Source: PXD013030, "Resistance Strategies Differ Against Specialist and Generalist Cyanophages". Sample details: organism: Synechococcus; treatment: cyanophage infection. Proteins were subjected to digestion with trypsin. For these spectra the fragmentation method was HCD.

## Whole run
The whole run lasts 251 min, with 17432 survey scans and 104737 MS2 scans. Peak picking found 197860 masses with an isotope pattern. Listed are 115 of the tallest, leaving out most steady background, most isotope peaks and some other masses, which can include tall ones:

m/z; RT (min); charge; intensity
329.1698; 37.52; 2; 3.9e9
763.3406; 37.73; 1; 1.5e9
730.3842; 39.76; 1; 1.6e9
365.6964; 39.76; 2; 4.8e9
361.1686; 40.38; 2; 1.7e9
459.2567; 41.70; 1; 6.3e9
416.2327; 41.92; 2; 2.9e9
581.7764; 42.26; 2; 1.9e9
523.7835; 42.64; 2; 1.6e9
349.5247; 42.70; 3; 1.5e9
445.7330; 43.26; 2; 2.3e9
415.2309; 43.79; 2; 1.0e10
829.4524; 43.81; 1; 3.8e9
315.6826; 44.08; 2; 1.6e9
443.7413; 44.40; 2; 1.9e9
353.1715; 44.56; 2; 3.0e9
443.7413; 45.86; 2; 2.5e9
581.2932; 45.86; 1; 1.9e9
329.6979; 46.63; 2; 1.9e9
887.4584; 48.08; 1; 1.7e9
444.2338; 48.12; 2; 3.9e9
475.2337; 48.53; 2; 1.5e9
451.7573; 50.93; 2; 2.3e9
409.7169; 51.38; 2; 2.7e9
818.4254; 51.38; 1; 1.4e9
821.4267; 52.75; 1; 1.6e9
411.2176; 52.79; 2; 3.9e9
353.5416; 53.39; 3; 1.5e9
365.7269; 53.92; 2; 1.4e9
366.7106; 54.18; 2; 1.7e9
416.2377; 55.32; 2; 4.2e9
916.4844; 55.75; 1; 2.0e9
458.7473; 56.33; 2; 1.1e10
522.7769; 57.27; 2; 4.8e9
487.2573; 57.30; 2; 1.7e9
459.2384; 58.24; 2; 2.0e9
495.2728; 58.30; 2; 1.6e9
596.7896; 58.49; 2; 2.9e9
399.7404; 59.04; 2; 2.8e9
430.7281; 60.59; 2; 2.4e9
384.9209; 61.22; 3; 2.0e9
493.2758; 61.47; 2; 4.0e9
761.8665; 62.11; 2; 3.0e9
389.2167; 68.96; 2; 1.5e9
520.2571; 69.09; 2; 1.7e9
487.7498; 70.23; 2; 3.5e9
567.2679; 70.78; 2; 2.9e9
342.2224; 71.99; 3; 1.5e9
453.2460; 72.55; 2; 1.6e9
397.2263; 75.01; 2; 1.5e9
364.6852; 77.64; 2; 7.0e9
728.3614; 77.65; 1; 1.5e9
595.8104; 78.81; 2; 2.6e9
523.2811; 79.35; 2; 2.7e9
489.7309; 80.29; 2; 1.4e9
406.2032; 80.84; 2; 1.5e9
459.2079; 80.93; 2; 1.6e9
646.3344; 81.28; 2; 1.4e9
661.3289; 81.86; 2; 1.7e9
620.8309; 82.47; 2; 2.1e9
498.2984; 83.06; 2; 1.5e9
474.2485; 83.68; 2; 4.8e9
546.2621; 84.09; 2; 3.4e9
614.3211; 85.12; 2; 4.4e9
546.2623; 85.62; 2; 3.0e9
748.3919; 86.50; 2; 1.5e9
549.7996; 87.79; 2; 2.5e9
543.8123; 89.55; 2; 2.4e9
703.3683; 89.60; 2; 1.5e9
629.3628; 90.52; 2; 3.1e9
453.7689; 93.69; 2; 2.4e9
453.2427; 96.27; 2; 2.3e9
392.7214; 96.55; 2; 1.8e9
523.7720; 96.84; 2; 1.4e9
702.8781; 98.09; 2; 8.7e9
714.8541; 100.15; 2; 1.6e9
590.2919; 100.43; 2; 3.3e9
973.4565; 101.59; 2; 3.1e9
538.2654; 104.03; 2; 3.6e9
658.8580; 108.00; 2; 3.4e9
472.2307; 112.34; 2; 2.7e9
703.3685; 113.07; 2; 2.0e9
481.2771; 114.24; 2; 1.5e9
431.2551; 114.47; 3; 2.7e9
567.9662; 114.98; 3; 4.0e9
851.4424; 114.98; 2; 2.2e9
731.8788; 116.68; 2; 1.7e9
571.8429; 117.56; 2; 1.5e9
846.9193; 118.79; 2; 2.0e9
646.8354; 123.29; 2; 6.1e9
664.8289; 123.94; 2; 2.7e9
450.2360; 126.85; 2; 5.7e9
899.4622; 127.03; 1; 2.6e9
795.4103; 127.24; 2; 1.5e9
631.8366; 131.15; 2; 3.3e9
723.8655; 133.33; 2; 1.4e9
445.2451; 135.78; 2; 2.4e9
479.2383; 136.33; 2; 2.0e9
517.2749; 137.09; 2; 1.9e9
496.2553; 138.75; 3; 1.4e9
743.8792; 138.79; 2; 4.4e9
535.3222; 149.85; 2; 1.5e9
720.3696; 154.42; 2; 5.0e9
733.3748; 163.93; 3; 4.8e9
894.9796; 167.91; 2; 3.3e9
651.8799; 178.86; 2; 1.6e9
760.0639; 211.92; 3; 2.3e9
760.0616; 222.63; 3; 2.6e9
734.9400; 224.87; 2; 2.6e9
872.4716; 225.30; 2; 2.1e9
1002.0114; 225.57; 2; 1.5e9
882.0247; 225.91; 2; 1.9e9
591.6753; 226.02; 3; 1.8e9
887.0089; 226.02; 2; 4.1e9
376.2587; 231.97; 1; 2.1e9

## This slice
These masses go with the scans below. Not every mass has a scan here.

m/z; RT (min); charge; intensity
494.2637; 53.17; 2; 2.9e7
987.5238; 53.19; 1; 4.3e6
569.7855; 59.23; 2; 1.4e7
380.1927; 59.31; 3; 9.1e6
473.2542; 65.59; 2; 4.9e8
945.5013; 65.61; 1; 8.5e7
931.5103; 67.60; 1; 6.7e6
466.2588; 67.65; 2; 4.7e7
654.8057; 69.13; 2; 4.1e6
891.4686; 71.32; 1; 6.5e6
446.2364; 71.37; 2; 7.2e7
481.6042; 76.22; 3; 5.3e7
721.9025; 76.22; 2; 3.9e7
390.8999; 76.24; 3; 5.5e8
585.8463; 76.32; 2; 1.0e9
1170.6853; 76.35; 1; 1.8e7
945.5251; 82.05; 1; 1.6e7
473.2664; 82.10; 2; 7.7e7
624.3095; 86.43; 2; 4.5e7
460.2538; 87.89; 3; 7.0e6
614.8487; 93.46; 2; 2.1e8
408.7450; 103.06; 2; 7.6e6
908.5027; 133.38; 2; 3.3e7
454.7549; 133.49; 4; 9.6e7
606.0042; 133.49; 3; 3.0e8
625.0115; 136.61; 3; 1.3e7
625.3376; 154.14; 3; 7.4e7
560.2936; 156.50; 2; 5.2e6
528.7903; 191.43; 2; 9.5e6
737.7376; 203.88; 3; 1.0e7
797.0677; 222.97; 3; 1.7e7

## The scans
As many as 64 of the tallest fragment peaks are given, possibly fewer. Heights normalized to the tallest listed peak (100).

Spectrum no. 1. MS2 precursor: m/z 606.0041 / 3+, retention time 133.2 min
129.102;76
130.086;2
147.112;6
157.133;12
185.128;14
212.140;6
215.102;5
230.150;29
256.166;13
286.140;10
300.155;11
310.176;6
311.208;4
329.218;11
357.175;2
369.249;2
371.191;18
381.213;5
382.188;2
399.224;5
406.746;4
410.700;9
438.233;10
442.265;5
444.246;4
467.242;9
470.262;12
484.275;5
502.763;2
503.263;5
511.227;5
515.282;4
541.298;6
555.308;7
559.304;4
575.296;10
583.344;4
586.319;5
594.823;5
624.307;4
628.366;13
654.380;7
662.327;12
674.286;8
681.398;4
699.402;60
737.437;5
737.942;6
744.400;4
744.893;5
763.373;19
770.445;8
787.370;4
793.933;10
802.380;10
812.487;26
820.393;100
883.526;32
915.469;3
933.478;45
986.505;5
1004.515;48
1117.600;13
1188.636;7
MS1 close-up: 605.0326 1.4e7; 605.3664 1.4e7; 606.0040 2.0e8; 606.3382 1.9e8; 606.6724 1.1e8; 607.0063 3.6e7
Matched peaks: 147.112 = y1; 310.176 = y2; 381.213 = y3; 438.233 = y4; 575.296 = y5; 662.327 = y6; 763.373 = y7; 382.188 = y7^2; 820.393 = y8; 410.700 = y8^2; 933.478 = y9; 467.242 = y9^2; 1004.515 = y10; 502.763 = y10^2; 1117.600 = y11; 559.304 = y11^2; 1188.636 = y12; 594.823 = y12^2; 744.400 = y15^2; 793.933 = y16^2; 230.150 = b2; 329.218 = b3; 444.246 = b4; 515.282 = b5; 628.366 = b6; 699.402 = b7; 812.487 = b8; 406.746 = b8^2; 883.526 = b9; 442.265 = b9^2; 129.102 = y1-18; 130.086 = y1-17; 802.380 = y8-18; 915.469 = y9-18; 986.505 = y10-18; 212.140 = b2-18; 311.208 = b3-18; 681.398 = b7-18; 157.133 = int AL-28; 185.128 = int AL; 215.102 = int VD; 256.166 = int ALA; 286.140 = int VDA; 300.155 = int DAL; 369.249 = int ALAI; 371.191 = int DALA; 399.224 = int VDAL; 744.893 = y15^2 M+1
Suggested sequence: TKVDALAIAIGTSHGAYK
Probability correct: 0.99
Could also be: nothing close

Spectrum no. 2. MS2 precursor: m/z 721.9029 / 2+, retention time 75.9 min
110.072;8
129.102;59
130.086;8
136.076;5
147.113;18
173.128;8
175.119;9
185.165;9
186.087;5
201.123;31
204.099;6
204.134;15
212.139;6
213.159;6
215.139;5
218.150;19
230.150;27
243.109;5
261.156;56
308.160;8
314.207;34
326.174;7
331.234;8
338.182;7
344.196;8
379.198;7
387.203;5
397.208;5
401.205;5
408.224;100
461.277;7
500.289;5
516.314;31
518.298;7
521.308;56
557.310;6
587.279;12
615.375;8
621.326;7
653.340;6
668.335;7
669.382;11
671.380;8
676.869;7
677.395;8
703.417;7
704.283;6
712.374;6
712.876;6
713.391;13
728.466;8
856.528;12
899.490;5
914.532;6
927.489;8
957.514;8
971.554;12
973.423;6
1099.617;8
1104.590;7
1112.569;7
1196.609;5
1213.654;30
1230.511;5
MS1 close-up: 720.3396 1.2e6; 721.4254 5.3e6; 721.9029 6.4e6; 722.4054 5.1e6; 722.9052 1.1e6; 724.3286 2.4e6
Matched peaks: 147.113 = y1; 218.150 = y2; 331.234 = y3; 516.314 = y5; 728.466 = y7; 856.528 = y8; 971.554 = y9; 1099.617 = y10; 1213.654 = y11; 671.380 = y12^2; 230.150 = b2; 344.196 = b3; 587.279 = b5; 927.489 = b8; 1112.569 = b10; 129.102 = y1-18; 130.086 = y1-17; 201.123 = y2-17; 314.207 = y3-17; 212.139 = b2-18; 899.490 = a8; 713.391 = parent-17^2
Suggested sequence: TKNQDQLVGQIAK
Probability correct: 0.99
Could also be: nothing close

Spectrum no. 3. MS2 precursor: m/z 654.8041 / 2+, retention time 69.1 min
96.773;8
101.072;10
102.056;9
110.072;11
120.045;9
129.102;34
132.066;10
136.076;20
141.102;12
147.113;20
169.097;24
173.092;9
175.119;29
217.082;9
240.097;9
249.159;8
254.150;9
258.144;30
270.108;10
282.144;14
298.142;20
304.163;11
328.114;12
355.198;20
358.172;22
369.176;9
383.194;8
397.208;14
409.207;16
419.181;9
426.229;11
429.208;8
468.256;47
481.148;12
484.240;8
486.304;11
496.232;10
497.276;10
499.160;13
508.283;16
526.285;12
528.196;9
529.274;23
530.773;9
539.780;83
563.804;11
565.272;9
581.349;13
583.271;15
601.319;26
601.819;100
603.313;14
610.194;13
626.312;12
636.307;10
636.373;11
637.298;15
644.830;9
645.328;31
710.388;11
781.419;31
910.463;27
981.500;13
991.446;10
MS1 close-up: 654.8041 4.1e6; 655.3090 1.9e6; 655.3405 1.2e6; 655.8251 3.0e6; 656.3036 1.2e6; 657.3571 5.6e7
Matched peaks: 147.113 = y1; 468.256 = y4; 710.388 = y6; 781.419 = y7; 910.463 = y8; 981.500 = y9; 539.780 = y10^2; 328.114 = b3; 528.196 = b5; 129.102 = y1-18; 530.773 = y10-18^2; 298.142 = int PAE; 369.176 = int PAEA; 102.056 = imm E; 110.072 = imm H
Suggested sequence: DDPAEAEIPSHK
Probability correct: 0.90
Could also be: nothing close

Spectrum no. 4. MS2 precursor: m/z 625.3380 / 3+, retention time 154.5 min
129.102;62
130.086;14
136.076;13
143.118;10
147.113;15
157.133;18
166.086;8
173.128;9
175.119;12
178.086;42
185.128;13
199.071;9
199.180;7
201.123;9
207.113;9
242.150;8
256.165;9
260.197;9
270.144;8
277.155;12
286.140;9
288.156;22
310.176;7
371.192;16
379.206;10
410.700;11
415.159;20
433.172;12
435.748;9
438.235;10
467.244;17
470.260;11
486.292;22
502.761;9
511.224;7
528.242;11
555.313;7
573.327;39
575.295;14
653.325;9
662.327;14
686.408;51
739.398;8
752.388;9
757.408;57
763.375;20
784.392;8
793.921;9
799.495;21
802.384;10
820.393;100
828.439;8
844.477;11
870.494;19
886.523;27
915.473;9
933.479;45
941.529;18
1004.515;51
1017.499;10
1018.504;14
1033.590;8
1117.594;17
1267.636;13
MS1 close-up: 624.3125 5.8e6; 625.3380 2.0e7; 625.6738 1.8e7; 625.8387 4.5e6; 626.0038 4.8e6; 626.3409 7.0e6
Relative to scan 1, this peptide measures about 58.00 Da heavier. Recurring here: that scan's y8, y8^2, y9, y9^2, y10, y10^2, y11 and y16^2. Shifted by that mass, divided by the ion's charge: that scan's b2 to 288.156, b7 to 757.408, b8 to 870.494, b8^2 to 435.748, b9 to 941.529.
Matched peaks: 147.113 = y1; 310.176 = y2; 438.235 = y4; 575.295 = y5; 662.327 = y6; 763.375 = y7; 820.393 = y8; 410.700 = y8^2; 933.479 = y9; 467.244 = y9^2; 1004.515 = y10; 502.761 = y10^2; 1117.594 = y11; 793.921 = y16^2; 288.156 = b2; 757.408 = b7; 379.206 = b7^2; 870.494 = b8; 435.748 = b8^2; 941.529 = b9; 129.102 = y1-18; 130.086 = y1-17; 802.384 = y8-18; 915.473 = y9-18; 270.144 = b2-18; 739.398 = b7-18; 157.133 = int AL-28; 185.128 = int AL; 242.150 = int AIG; 256.165 = int ALA; 286.140 = int VDA; 371.192 = int DALA; 136.076 = imm Y
Suggested sequence: TK[Carboxymethyl]VDALAIAIGTSHGAYK
Probability correct: 0.75
Could also be: nothing close

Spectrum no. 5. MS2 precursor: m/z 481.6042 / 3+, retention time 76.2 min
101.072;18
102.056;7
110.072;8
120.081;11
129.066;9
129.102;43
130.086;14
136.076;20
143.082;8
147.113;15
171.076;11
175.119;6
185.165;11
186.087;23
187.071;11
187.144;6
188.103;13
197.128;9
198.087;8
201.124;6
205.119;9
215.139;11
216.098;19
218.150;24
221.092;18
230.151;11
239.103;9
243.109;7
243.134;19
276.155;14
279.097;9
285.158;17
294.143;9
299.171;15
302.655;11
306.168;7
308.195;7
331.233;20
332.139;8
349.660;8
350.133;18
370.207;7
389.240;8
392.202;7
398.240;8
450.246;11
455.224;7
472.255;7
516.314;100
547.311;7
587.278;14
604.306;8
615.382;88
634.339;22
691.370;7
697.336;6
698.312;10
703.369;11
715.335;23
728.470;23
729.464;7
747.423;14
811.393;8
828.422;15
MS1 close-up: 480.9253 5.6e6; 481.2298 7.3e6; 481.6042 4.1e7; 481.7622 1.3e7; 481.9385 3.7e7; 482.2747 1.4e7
The same neutral mass as scan 2, in a different charge state and at about the same time. Shared peaks include that scan's b2, b5, y1, y2, y3, y5 and y7.
Matched peaks: 147.113 = y1; 218.150 = y2; 331.233 = y3; 516.314 = y5; 615.382 = y6; 308.195 = y6^2; 728.470 = y7; 230.151 = b2; 472.255 = b4; 587.278 = b5; 294.143 = b5^2; 715.335 = b6; 828.422 = b7; 129.102 = y1-18; 130.086 = y1-17; 201.124 = y2-17; 455.224 = b4-17; 698.312 = b6-17; 349.660 = b6-17^2; 811.393 = b7-17; 186.087 = int GQ; 243.109 = int NQ; 285.158 = int VGQ; 299.171 = int GQI; 370.207 = int GQIA; 398.240 = int QLVG; 101.072 = imm Q; 729.464 = y7 M+1
Suggested sequence: TKNQDQLVGQIAK
Probability correct: 0.99
Could also be: nothing close

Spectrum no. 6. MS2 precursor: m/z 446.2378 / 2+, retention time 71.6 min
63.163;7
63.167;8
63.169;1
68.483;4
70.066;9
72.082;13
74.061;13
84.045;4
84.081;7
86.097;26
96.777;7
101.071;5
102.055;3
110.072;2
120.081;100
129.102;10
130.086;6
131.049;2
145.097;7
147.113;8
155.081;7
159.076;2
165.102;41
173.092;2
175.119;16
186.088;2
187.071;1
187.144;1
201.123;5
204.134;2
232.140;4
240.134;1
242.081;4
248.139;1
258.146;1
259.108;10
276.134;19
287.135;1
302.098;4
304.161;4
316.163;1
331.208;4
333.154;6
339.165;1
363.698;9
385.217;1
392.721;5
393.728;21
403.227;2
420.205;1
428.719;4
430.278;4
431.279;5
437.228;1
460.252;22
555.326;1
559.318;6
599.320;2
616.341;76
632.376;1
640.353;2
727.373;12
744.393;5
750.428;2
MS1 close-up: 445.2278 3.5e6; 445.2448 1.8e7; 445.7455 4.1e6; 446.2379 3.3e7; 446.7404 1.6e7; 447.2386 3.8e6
Matched peaks: 175.119 = y1; 304.161 = y2; 403.227 = y3; 460.252 = y4; 559.318 = y5; 616.341 = y6; 744.393 = y7; 276.134 = b2; 333.154 = b3; 287.135 = y2-17; 385.217 = y3-18; 599.320 = y6-17; 727.373 = y7-17; 363.698 = y7-18^2; 259.108 = b2-17; 248.139 = a2; 437.228 = parent-18^2; 186.088 = int QG; 72.082 = imm V; 84.045 = imm E-18; 101.071 = imm Q; 102.055 = imm E; 120.081 = imm F
Suggested sequence: FQGVGVER
Probability correct: 0.99
Could also be: nothing close

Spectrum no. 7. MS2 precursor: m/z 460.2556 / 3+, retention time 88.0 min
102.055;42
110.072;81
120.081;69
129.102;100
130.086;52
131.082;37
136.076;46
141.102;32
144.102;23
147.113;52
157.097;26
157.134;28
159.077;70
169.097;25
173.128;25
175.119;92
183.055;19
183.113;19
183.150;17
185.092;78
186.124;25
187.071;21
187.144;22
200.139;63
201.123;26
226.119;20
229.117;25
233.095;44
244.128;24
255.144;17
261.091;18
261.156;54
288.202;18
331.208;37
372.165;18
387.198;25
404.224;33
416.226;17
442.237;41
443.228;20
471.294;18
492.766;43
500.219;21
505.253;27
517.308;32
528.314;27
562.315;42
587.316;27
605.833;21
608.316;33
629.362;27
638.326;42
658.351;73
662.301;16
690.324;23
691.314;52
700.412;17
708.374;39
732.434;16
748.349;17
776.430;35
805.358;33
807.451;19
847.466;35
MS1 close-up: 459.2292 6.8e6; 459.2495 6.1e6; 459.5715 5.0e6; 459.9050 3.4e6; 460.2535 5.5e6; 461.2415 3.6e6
Matched peaks: 175.119 = y1; 404.224 = y4; 517.308 = y5; 562.315 = y11^2; 605.833 = y12^2; 169.097 = b2; 387.198 = y4-17; 141.102 = a2; 110.072 = imm H
Suggested sequence: APSPTGTLHIGTAR
Probability correct: 0.80
Could also be: nothing close

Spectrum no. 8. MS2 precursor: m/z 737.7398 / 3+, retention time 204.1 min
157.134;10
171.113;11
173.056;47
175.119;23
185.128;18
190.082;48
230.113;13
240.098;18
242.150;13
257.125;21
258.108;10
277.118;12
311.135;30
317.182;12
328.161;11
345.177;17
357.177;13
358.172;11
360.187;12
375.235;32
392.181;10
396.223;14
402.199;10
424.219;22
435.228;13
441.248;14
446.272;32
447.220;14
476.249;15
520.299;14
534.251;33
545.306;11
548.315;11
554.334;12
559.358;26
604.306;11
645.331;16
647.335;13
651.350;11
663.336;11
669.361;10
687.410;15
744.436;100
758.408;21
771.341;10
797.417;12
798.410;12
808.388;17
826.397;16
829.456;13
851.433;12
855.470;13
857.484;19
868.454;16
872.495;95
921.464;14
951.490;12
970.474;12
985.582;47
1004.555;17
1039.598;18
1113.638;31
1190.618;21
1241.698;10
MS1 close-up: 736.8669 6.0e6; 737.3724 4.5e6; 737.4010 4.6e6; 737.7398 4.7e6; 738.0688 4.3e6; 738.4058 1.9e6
Matched peaks: no ion series assigned
Suggested sequence: no reliable match

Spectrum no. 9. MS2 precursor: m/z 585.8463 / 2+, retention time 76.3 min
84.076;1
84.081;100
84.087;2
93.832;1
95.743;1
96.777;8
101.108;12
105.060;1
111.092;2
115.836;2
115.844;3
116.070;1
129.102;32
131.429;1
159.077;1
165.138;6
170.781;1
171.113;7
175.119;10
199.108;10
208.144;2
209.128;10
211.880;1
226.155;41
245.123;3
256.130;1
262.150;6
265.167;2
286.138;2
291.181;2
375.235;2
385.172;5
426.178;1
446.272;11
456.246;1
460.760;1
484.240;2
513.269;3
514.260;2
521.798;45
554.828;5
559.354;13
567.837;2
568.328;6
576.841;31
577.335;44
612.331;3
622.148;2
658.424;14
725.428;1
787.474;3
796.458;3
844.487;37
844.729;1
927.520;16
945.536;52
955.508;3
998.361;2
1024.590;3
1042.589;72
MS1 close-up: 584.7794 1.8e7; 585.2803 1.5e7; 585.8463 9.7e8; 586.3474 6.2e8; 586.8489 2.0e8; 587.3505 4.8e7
Matched peaks: 175.119 = y1; 262.150 = y2; 375.235 = y3; 446.272 = y4; 559.354 = y5; 658.424 = y6; 787.474 = y7; 844.487 = y8; 945.536 = y9; 1042.589 = y10; 521.798 = y10^2; 226.155 = b2; 513.269 = b5; 612.331 = b6; 796.458 = b8; 245.123 = y2-17; 927.520 = y9-18; 208.144 = b2-18; 209.128 = b2-17; 101.108 = a1; 576.841 = parent-18^2; 577.335 = parent-17^2; 159.077 = int TG; 171.113 = int PT-28; 199.108 = int PT; 256.130 = int PTG; 286.138 = int GEV; 385.172 = int PTGE; 484.240 = int PTGEV; 84.081 = imm K-17
Suggested sequence: KPTGEVLAISR
Probability correct: 0.99
Could also be: nothing close

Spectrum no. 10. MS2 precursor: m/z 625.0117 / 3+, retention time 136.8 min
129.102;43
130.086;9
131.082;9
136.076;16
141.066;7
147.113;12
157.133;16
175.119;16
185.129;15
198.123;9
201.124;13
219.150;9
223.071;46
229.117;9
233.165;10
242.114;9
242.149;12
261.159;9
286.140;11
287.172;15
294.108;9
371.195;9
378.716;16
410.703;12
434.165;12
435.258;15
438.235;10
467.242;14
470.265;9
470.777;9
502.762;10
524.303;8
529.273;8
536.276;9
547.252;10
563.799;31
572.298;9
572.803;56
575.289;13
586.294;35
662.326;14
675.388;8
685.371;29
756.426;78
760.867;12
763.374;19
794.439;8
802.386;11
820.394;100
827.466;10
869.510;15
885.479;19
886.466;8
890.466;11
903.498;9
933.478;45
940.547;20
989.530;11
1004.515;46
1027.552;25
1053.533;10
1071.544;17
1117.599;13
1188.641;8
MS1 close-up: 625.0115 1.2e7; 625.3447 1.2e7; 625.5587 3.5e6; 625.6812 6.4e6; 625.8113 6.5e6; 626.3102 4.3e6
Against scan 1, this peptide measures about 57.02 Da heavier. The peaks in common include scan 1's y8, y8^2, y9, y9^2, y10, y10^2, y11 and y12. Moved by the same mass, divided by the ion's charge: scan 1's b2 to 287.172, b7 to 756.426, b8 to 869.510, b8^2 to 435.258, b9 to 940.547.
Matched peaks: 147.113 = y1; 438.235 = y4; 575.289 = y5; 662.326 = y6; 763.374 = y7; 820.394 = y8; 410.703 = y8^2; 933.478 = y9; 467.242 = y9^2; 1004.515 = y10; 502.762 = y10^2; 1117.599 = y11; 1188.641 = y12; 287.172 = b2; 756.426 = b7; 378.716 = b7^2; 869.510 = b8; 435.258 = b8^2; 940.547 = b9; 470.777 = b9^2; 129.102 = y1-18; 130.086 = y1-17; 802.386 = y8-18; 157.133 = int AL-28; 185.129 = int AL; 242.149 = int AIG; 286.140 = int VDA; 371.195 = int DALA; 136.076 = imm Y
Suggested sequence: TK[Carbamidomethyl]VDALAIAIGTSHGAYK
Probability correct: 0.60
Could also be: [Carbamidomethyl]-TKVDALAIAIGTSHGAYK (confidence 0.15)

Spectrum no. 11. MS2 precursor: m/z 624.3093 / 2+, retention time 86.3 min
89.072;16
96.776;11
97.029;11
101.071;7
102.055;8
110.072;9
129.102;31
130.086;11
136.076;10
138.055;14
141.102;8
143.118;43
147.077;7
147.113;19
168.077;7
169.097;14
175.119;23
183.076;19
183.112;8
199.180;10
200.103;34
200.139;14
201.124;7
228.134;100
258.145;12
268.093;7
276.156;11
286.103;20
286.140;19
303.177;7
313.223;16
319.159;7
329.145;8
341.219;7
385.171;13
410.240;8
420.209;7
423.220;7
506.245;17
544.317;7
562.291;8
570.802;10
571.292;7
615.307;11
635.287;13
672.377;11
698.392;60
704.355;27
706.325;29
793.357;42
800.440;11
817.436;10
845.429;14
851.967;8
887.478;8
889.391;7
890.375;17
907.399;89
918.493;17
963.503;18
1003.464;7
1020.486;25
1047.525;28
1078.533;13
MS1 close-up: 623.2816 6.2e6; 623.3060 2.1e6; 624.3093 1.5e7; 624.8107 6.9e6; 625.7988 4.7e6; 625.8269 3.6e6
Matched peaks: 147.113 = y1; 276.156 = y2; 506.245 = y4; 635.287 = y5; 706.325 = y6; 793.357 = y7; 907.399 = y8; 1020.486 = y9; 228.134 = b3; 341.219 = b4; 129.102 = y1-18; 130.086 = y1-17; 258.145 = y2-18; 889.391 = y8-18; 890.375 = y8-17; 1003.464 = y9-17; 200.139 = a3; 313.223 = a4; 615.307 = parent-18^2; 102.055 = imm E
Suggested sequence: GGLLNSAETEEK
Probability correct: 0.99
Could also be: nothing close

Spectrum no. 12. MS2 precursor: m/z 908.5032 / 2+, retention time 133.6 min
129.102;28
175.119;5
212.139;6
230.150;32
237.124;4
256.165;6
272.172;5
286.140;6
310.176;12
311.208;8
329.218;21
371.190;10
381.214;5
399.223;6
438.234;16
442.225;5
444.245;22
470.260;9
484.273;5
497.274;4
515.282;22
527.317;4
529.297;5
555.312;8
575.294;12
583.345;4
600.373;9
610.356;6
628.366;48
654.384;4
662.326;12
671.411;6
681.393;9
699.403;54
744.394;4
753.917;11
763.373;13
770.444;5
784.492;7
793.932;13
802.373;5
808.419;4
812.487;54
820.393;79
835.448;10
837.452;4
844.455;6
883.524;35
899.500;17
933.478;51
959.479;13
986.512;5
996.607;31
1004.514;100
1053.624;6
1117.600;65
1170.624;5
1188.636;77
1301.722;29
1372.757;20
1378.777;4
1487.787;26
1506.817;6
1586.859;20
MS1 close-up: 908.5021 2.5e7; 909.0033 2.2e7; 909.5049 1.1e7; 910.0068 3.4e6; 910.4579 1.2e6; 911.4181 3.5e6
The same neutral mass as scan 1, at another charge and at about the same time. Recurring here: scan 1's y7, y8, y9, y10, y11, y12, y15^2 and y16^2.
Matched peaks: 310.176 = y2; 381.214 = y3; 438.234 = y4; 575.294 = y5; 662.326 = y6; 763.373 = y7; 820.393 = y8; 933.478 = y9; 1004.514 = y10; 1117.600 = y11; 1188.636 = y12; 1301.722 = y13; 1372.757 = y14; 1487.787 = y15; 744.394 = y15^2; 1586.859 = y16; 793.932 = y16^2; 230.150 = b2; 329.218 = b3; 444.245 = b4; 515.282 = b5; 628.366 = b6; 699.403 = b7; 812.487 = b8; 883.524 = b9; 996.607 = b10; 1053.624 = b11; 527.317 = b11^2; 1378.777 = b14; 1506.817 = b16; 753.917 = b16^2; 835.448 = b17^2; 129.102 = y1-18; 986.512 = y10-18; 1170.624 = y12-18; 212.139 = b2-18; 311.208 = b3-18; 497.274 = b5-18; 610.356 = b6-18; 681.393 = b7-18; 600.373 = a6; 671.411 = a7; 784.492 = a8; 899.500 = parent-18^2; 256.165 = int ALA; 286.140 = int VDA; 371.190 = int DALA; 399.223 = int VDAL
Suggested sequence: TKVDALAIAIGTSHGAYK
Probability correct: 0.99
Could also be: nothing close

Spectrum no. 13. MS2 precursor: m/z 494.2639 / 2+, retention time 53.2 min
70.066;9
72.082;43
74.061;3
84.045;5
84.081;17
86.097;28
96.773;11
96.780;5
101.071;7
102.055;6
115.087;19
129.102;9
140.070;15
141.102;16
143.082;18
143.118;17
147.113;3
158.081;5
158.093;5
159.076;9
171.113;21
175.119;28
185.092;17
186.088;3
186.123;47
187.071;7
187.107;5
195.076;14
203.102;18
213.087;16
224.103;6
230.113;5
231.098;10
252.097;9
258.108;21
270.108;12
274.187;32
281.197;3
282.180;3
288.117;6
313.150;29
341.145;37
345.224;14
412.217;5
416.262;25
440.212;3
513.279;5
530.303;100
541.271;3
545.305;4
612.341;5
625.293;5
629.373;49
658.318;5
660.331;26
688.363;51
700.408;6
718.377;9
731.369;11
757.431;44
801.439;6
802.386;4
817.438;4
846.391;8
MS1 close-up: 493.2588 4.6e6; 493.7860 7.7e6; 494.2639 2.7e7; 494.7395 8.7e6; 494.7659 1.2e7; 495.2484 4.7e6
Matched peaks: 175.119 = y1; 274.187 = y2; 345.224 = y3; 416.262 = y4; 530.303 = y5; 629.373 = y6; 700.408 = y7; 757.431 = y8; 231.098 = b2; 288.117 = b3; 158.093 = y1-17; 513.279 = y5-17; 612.341 = y6-17; 213.087 = b2-18; 270.108 = b3-18; 341.145 = b4-18; 440.212 = b5-18; 625.293 = b7-18; 102.055 = a1; 203.102 = a2; 115.087 = int AA-28; 143.082 = int AA; 143.118 = int AV-28; 159.076 = int TG; 171.113 = int AV; 186.088 = int NA; 230.113 = int TGA; 72.082 = imm V; 74.061 = imm T; 84.045 = imm E-18
Suggested sequence: ETGAVNAAVR
Probability correct: 0.99
Could also be: nothing close

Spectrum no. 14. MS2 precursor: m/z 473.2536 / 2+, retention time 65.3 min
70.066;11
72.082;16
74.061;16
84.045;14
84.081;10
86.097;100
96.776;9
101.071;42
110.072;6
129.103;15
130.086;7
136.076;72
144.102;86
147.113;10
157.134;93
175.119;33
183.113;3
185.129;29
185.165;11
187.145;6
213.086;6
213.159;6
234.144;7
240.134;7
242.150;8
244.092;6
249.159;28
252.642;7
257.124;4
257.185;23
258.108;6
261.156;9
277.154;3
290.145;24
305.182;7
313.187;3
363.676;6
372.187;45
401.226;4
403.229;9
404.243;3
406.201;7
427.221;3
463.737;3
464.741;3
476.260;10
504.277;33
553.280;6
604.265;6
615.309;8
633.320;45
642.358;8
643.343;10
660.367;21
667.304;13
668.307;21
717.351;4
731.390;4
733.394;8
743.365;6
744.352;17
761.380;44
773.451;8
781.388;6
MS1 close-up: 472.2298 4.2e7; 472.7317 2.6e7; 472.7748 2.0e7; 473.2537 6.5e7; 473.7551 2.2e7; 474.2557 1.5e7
Matched peaks: 175.119 = y1; 290.145 = y2; 403.229 = y3; 504.277 = y4; 252.642 = y4^2; 633.320 = y5; 761.380 = y6; 185.129 = b2; 313.187 = b3; 615.309 = y5-18; 743.365 = y6-18; 744.352 = y6-17; 372.187 = y6-18^2; 157.134 = a2; 464.741 = parent-17^2; 242.150 = int LQ; 258.108 = int QE; 74.061 = imm T; 84.045 = imm E-18; 86.097 = imm L/I; 101.071 = imm Q
Suggested sequence: ALQETIDR
Probability correct: 0.95
Could also be: nothing close

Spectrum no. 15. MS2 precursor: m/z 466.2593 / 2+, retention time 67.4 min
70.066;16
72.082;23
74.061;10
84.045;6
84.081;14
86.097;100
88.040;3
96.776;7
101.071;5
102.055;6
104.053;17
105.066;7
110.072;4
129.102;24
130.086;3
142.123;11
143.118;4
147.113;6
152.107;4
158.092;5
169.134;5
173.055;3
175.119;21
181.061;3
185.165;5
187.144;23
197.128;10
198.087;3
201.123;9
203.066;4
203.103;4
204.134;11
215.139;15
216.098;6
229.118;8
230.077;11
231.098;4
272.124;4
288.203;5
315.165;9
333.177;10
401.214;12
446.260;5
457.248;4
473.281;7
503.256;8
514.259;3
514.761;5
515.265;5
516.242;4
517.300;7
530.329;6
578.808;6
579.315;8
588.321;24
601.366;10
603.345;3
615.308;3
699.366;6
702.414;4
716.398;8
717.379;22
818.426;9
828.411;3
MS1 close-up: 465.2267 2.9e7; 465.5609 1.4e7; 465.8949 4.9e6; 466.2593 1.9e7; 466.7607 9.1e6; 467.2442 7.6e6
Matched peaks: 147.113 = y1; 204.134 = y2; 333.177 = y3; 446.260 = y4; 517.300 = y5; 717.379 = y7; 818.426 = y8; 215.139 = b2; 129.102 = y1-18; 130.086 = y1-17; 315.165 = y3-18; 699.366 = y7-18; 197.128 = b2-18; 187.144 = a2; 457.248 = parent-18^2; 203.103 = int TE-28; 231.098 = int TE; 272.124 = int EAA; 74.061 = imm T; 84.045 = imm E-18; 84.081 = imm K-17; 86.097 = imm L/I; 102.055 = imm E
Suggested sequence: LTEAAIEGK
Probability correct: 0.99
Could also be: nothing close

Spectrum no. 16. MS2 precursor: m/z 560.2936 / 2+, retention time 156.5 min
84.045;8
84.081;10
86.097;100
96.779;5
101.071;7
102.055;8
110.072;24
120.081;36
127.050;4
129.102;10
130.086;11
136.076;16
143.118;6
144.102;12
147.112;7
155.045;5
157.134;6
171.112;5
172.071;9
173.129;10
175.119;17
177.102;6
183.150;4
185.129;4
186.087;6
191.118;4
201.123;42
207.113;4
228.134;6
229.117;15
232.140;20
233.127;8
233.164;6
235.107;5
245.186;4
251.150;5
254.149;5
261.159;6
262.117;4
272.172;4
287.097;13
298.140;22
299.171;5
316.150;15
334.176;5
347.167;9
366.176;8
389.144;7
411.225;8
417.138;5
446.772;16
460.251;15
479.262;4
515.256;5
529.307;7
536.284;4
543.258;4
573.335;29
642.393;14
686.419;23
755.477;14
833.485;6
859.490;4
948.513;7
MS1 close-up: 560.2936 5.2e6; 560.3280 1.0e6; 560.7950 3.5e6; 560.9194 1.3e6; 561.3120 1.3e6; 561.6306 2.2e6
Matched peaks: 175.119 = y1; 232.140 = y2; 347.167 = y3; 460.251 = y4; 573.335 = y5; 686.419 = y6; 833.485 = y7; 948.513 = y8; 172.071 = b2; 287.097 = b3; 155.045 = b2-17; 417.138 = b4-17; 201.123 = int ID-28; 229.117 = int ID; 233.164 = int FL-28; 261.159 = int FL; 86.097 = imm L/I; 120.081 = imm F
Suggested sequence: GNDFLLIDGR
Probability correct: 0.99
Could also be: nothing close

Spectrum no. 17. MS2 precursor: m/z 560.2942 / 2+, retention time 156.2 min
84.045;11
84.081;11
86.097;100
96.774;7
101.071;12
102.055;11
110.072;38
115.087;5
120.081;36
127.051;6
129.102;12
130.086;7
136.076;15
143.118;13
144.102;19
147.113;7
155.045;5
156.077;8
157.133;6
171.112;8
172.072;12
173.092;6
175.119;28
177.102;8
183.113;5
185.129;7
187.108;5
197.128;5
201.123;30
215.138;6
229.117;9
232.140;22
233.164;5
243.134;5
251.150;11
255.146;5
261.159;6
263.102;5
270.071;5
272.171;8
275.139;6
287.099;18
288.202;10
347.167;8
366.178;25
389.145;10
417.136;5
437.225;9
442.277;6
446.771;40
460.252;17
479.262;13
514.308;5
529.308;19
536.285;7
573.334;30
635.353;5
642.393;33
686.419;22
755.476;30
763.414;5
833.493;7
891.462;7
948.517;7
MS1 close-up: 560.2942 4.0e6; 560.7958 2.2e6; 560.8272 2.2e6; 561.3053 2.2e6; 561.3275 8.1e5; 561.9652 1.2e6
Same precursor as scan 16 and at about the same time. The peaks in common include scan 16's y1, y2, y3, y4, y5, y6, y7 and y8.
Matched peaks: 175.119 = y1; 232.140 = y2; 347.167 = y3; 460.252 = y4; 573.334 = y5; 686.419 = y6; 833.493 = y7; 948.517 = y8; 172.072 = b2; 287.099 = b3; 155.045 = b2-17; 270.071 = b3-17; 417.136 = b4-17; 86.097 = imm L/I; 120.081 = imm F
Suggested sequence: GNDFLLIDGR
Probability correct: 0.99
Could also be: nothing close

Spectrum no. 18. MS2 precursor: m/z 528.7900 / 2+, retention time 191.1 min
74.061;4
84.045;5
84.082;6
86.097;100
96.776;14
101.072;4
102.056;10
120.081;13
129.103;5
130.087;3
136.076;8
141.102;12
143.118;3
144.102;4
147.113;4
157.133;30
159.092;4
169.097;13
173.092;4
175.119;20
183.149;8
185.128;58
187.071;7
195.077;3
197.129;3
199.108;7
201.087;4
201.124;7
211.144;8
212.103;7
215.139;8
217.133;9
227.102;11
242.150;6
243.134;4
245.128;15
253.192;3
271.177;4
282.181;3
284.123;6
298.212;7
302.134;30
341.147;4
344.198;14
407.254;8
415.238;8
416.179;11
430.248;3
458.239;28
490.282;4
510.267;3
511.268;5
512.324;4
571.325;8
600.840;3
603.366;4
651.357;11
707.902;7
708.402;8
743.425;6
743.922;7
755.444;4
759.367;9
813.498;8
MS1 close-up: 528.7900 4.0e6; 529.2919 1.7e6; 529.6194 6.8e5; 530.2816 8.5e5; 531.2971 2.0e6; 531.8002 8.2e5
Matched peaks: 302.134 = y3; 416.179 = y4; 759.367 = y7; 185.128 = b2; 298.212 = b3; 755.444 = b7; 187.071 = y2-18; 284.123 = y3-18; 157.133 = a2; 183.149 = int LP-28; 199.108 = int PE-28; 211.144 = int LP; 212.103 = int NP; 217.133 = int PF-28; 227.102 = int PE; 245.128 = int PF; 341.147 = int NPE; 344.198 = int PFV; 458.239 = int PFVN; 84.045 = imm E-18; 86.097 = imm L/I; 102.056 = imm E; 120.081 = imm F
Suggested sequence: ALLPFVNPEG
Probability correct: 0.80
Could also be: nothing close

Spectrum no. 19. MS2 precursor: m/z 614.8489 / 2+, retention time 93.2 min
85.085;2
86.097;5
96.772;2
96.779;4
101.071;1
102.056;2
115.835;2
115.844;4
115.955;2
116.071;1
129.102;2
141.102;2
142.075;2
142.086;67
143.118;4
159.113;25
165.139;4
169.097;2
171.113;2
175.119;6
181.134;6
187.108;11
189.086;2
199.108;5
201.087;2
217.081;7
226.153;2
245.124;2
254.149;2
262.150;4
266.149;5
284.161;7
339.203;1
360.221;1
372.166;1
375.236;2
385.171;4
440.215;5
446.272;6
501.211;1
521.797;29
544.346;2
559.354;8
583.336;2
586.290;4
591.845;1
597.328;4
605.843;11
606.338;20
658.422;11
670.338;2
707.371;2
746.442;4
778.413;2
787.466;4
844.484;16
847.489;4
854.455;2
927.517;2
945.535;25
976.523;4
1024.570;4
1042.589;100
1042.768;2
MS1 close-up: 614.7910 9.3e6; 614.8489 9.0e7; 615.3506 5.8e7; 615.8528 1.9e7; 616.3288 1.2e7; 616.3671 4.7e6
Compared with scan 9, the neutral mass is about 58.01 Da heavier. Recurring here: scan 9's y4, y5, y6, y7, y8, y9, y10 and y10^2. Shifted by that mass: that scan's b2 to 284.161, b6 to 670.338, b8 to 854.455.
Matched peaks: 175.119 = y1; 262.150 = y2; 375.236 = y3; 446.272 = y4; 559.354 = y5; 658.422 = y6; 787.466 = y7; 844.484 = y8; 945.535 = y9; 1042.589 = y10; 521.797 = y10^2; 284.161 = b2; 670.338 = b6; 854.455 = b8; 245.124 = y2-17; 927.517 = y9-18; 1024.570 = y10-18; 266.149 = b2-18; 159.113 = a1; 605.843 = parent-18^2; 606.338 = parent-17^2; 171.113 = int PT-28; 199.108 = int PT; 385.171 = int PTGE; 597.328 = int PTGEVL; 86.097 = imm L/I; 102.056 = imm E
Suggested sequence: K[Carboxymethyl]PTGEVLAISR
Probability correct: 0.75
Could also be: nothing close

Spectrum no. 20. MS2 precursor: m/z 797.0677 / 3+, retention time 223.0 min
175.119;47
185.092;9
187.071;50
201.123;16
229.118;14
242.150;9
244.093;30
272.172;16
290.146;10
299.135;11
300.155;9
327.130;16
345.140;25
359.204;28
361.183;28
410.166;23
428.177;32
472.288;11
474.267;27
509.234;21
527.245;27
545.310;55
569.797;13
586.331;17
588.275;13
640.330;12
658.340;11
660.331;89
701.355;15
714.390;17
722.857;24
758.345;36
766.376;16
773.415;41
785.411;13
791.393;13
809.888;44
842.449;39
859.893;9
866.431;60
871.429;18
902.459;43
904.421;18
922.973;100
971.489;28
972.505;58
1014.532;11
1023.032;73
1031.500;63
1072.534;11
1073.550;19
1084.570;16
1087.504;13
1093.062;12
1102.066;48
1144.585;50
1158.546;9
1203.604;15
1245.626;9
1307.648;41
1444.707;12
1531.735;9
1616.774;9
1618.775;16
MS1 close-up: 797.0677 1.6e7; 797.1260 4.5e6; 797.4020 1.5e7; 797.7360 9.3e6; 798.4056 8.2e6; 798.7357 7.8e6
Matched peaks: 175.119 = y1; 290.146 = y2; 361.183 = y3; 474.267 = y4; 660.331 = y6; 773.415 = y7; 902.459 = y8; 1031.500 = y9; 1144.585 = y10; 1307.648 = y11; 1444.707 = y12; 722.857 = y12^2; 1531.735 = y13; 766.376 = y13^2; 972.505 = y17^2; 1023.032 = y18^2; 1073.550 = y19^2; 1102.066 = y20^2; 187.071 = b2; 244.093 = b3; 345.140 = b4; 1616.774 = b15; 1093.062 = y20-18^2; 327.130 = b4-18; 428.177 = b5-18; 527.245 = b6-18; 791.393 = parent-17^3; 201.123 = int TV; 229.118 = int ID; 300.155 = int IDA
Suggested sequence: DAGTTVVITSHYLEEIDALADR
Probability correct: 0.95
Could also be: nothing close

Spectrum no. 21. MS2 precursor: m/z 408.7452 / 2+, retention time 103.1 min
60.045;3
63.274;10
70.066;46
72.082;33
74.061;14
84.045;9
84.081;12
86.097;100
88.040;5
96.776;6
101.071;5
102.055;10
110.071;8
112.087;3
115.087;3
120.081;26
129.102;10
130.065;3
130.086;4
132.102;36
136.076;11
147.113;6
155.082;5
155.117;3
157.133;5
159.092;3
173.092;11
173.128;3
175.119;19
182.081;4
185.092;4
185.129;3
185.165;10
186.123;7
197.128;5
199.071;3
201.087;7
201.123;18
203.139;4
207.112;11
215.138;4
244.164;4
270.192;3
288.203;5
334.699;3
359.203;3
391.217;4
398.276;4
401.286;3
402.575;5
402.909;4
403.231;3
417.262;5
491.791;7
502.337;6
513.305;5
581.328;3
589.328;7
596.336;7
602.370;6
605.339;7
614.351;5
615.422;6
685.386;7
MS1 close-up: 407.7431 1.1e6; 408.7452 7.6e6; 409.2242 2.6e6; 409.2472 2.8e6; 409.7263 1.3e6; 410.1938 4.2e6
Matched peaks: 132.102 = y1; 203.139 = y2; 186.123 = b2; 398.276 = b4; 513.305 = b5; 614.351 = b6; 685.386 = b7; 185.129 = y2-18; 596.336 = b6-18; 72.082 = imm V; 74.061 = imm T; 84.081 = imm K-17; 86.097 = imm L/I; 88.040 = imm D
Suggested sequence: KGLVDTAL
Probability correct: 0.99
Could also be: nothing close

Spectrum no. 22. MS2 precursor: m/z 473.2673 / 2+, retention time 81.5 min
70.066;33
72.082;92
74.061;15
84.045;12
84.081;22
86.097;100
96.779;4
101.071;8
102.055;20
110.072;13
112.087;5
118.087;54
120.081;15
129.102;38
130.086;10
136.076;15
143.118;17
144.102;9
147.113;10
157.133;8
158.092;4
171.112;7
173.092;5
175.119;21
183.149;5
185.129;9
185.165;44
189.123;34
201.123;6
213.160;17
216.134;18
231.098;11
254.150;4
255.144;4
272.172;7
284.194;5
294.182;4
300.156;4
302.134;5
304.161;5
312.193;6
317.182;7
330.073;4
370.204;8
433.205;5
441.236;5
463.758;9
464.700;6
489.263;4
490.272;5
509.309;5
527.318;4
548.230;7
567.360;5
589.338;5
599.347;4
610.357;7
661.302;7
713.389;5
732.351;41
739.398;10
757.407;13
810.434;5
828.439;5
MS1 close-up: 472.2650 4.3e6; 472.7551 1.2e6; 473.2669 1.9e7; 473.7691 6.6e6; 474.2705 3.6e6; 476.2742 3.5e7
Matched peaks: 118.087 = y1; 189.123 = y2; 216.134 = b2; 317.182 = b3; 527.318 = b5; 757.407 = b7; 828.439 = b8; 171.112 = y2-18; 300.156 = b3-17; 509.309 = b5-18; 610.357 = b6-18; 739.398 = b7-18; 370.204 = b7-18^2; 810.434 = b8-18; 231.098 = int TE; 294.182 = int TPL-18; 302.134 = int TEA; 312.193 = int TPL; 441.236 = int PLTE; 70.066 = imm P; 72.082 = imm V; 74.061 = imm T; 84.045 = imm E-18; 84.081 = imm K-17; 86.097 = imm L/I; 102.055 = imm E
Suggested sequence: SKTPLTEAV
Probability correct: 0.99
Could also be: nothing close

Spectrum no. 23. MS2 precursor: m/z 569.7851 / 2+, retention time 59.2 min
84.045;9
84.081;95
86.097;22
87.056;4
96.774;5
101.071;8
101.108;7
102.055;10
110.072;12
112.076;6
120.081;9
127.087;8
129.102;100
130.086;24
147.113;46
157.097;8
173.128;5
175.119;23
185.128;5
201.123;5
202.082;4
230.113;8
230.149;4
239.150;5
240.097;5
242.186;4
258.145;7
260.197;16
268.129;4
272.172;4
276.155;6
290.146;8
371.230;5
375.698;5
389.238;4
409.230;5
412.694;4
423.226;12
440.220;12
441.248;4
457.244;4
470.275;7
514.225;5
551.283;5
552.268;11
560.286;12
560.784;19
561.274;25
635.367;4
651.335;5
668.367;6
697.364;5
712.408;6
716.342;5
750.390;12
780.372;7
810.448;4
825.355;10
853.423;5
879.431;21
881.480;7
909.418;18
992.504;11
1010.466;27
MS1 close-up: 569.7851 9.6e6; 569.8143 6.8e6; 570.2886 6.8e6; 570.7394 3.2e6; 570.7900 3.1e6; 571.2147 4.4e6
Matched peaks: 147.113 = y1; 276.155 = y2; 423.226 = y3; 552.268 = y4; 651.335 = y5; 780.372 = y6; 909.418 = y7; 1010.466 = y8; 230.149 = b2; 716.342 = b6; 129.102 = y1-18; 130.086 = y1-17; 258.145 = y2-18; 268.129 = y4-17^2; 101.108 = a1; 560.784 = parent-18^2; 561.274 = parent-17^2; 84.045 = imm E-18; 84.081 = imm K-17; 102.055 = imm E; 120.081 = imm F
Suggested sequence: KTEEVEFEK
Probability correct: 0.99
Could also be: nothing close

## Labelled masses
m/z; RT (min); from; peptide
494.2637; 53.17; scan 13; ETGAVNAAVR
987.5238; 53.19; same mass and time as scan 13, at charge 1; ETGAVNAAVR
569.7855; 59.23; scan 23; KTEEVEFEK
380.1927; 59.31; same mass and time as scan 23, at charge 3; KTEEVEFEK
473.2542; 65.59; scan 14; ALQETIDR
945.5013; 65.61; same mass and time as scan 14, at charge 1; ALQETIDR
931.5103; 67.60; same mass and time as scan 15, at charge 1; LTEAAIEGK
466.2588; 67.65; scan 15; LTEAAIEGK
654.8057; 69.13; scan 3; DDPAEAEIPSHK
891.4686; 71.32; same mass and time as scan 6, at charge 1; FQGVGVER
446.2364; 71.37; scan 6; FQGVGVER
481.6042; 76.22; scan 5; TKNQDQLVGQIAK
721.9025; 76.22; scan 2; TKNQDQLVGQIAK
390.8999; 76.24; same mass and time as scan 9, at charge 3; KPTGEVLAISR
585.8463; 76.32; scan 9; KPTGEVLAISR
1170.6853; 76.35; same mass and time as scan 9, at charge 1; KPTGEVLAISR
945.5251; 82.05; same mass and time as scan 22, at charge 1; SKTPLTEAV
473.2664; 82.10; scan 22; SKTPLTEAV
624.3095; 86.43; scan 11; GGLLNSAETEEK
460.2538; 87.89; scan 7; APSPTGTLHIGTAR (uncertain)
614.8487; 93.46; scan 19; K[Carboxymethyl]PTGEVLAISR (uncertain)
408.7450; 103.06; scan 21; KGLVDTAL
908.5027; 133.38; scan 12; TKVDALAIAIGTSHGAYK
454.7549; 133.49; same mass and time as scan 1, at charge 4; TKVDALAIAIGTSHGAYK
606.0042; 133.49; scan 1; TKVDALAIAIGTSHGAYK
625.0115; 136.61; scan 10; TK[Carbamidomethyl]VDALAIAIGTSHGAYK (uncertain)
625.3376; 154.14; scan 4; TK[Carboxymethyl]VDALAIAIGTSHGAYK (uncertain)
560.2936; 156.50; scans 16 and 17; GNDFLLIDGR
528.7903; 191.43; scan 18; ALLPFVNPEG (uncertain)
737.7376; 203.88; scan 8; unlabelled
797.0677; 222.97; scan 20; DAGTTVVITSHYLEEIDALADR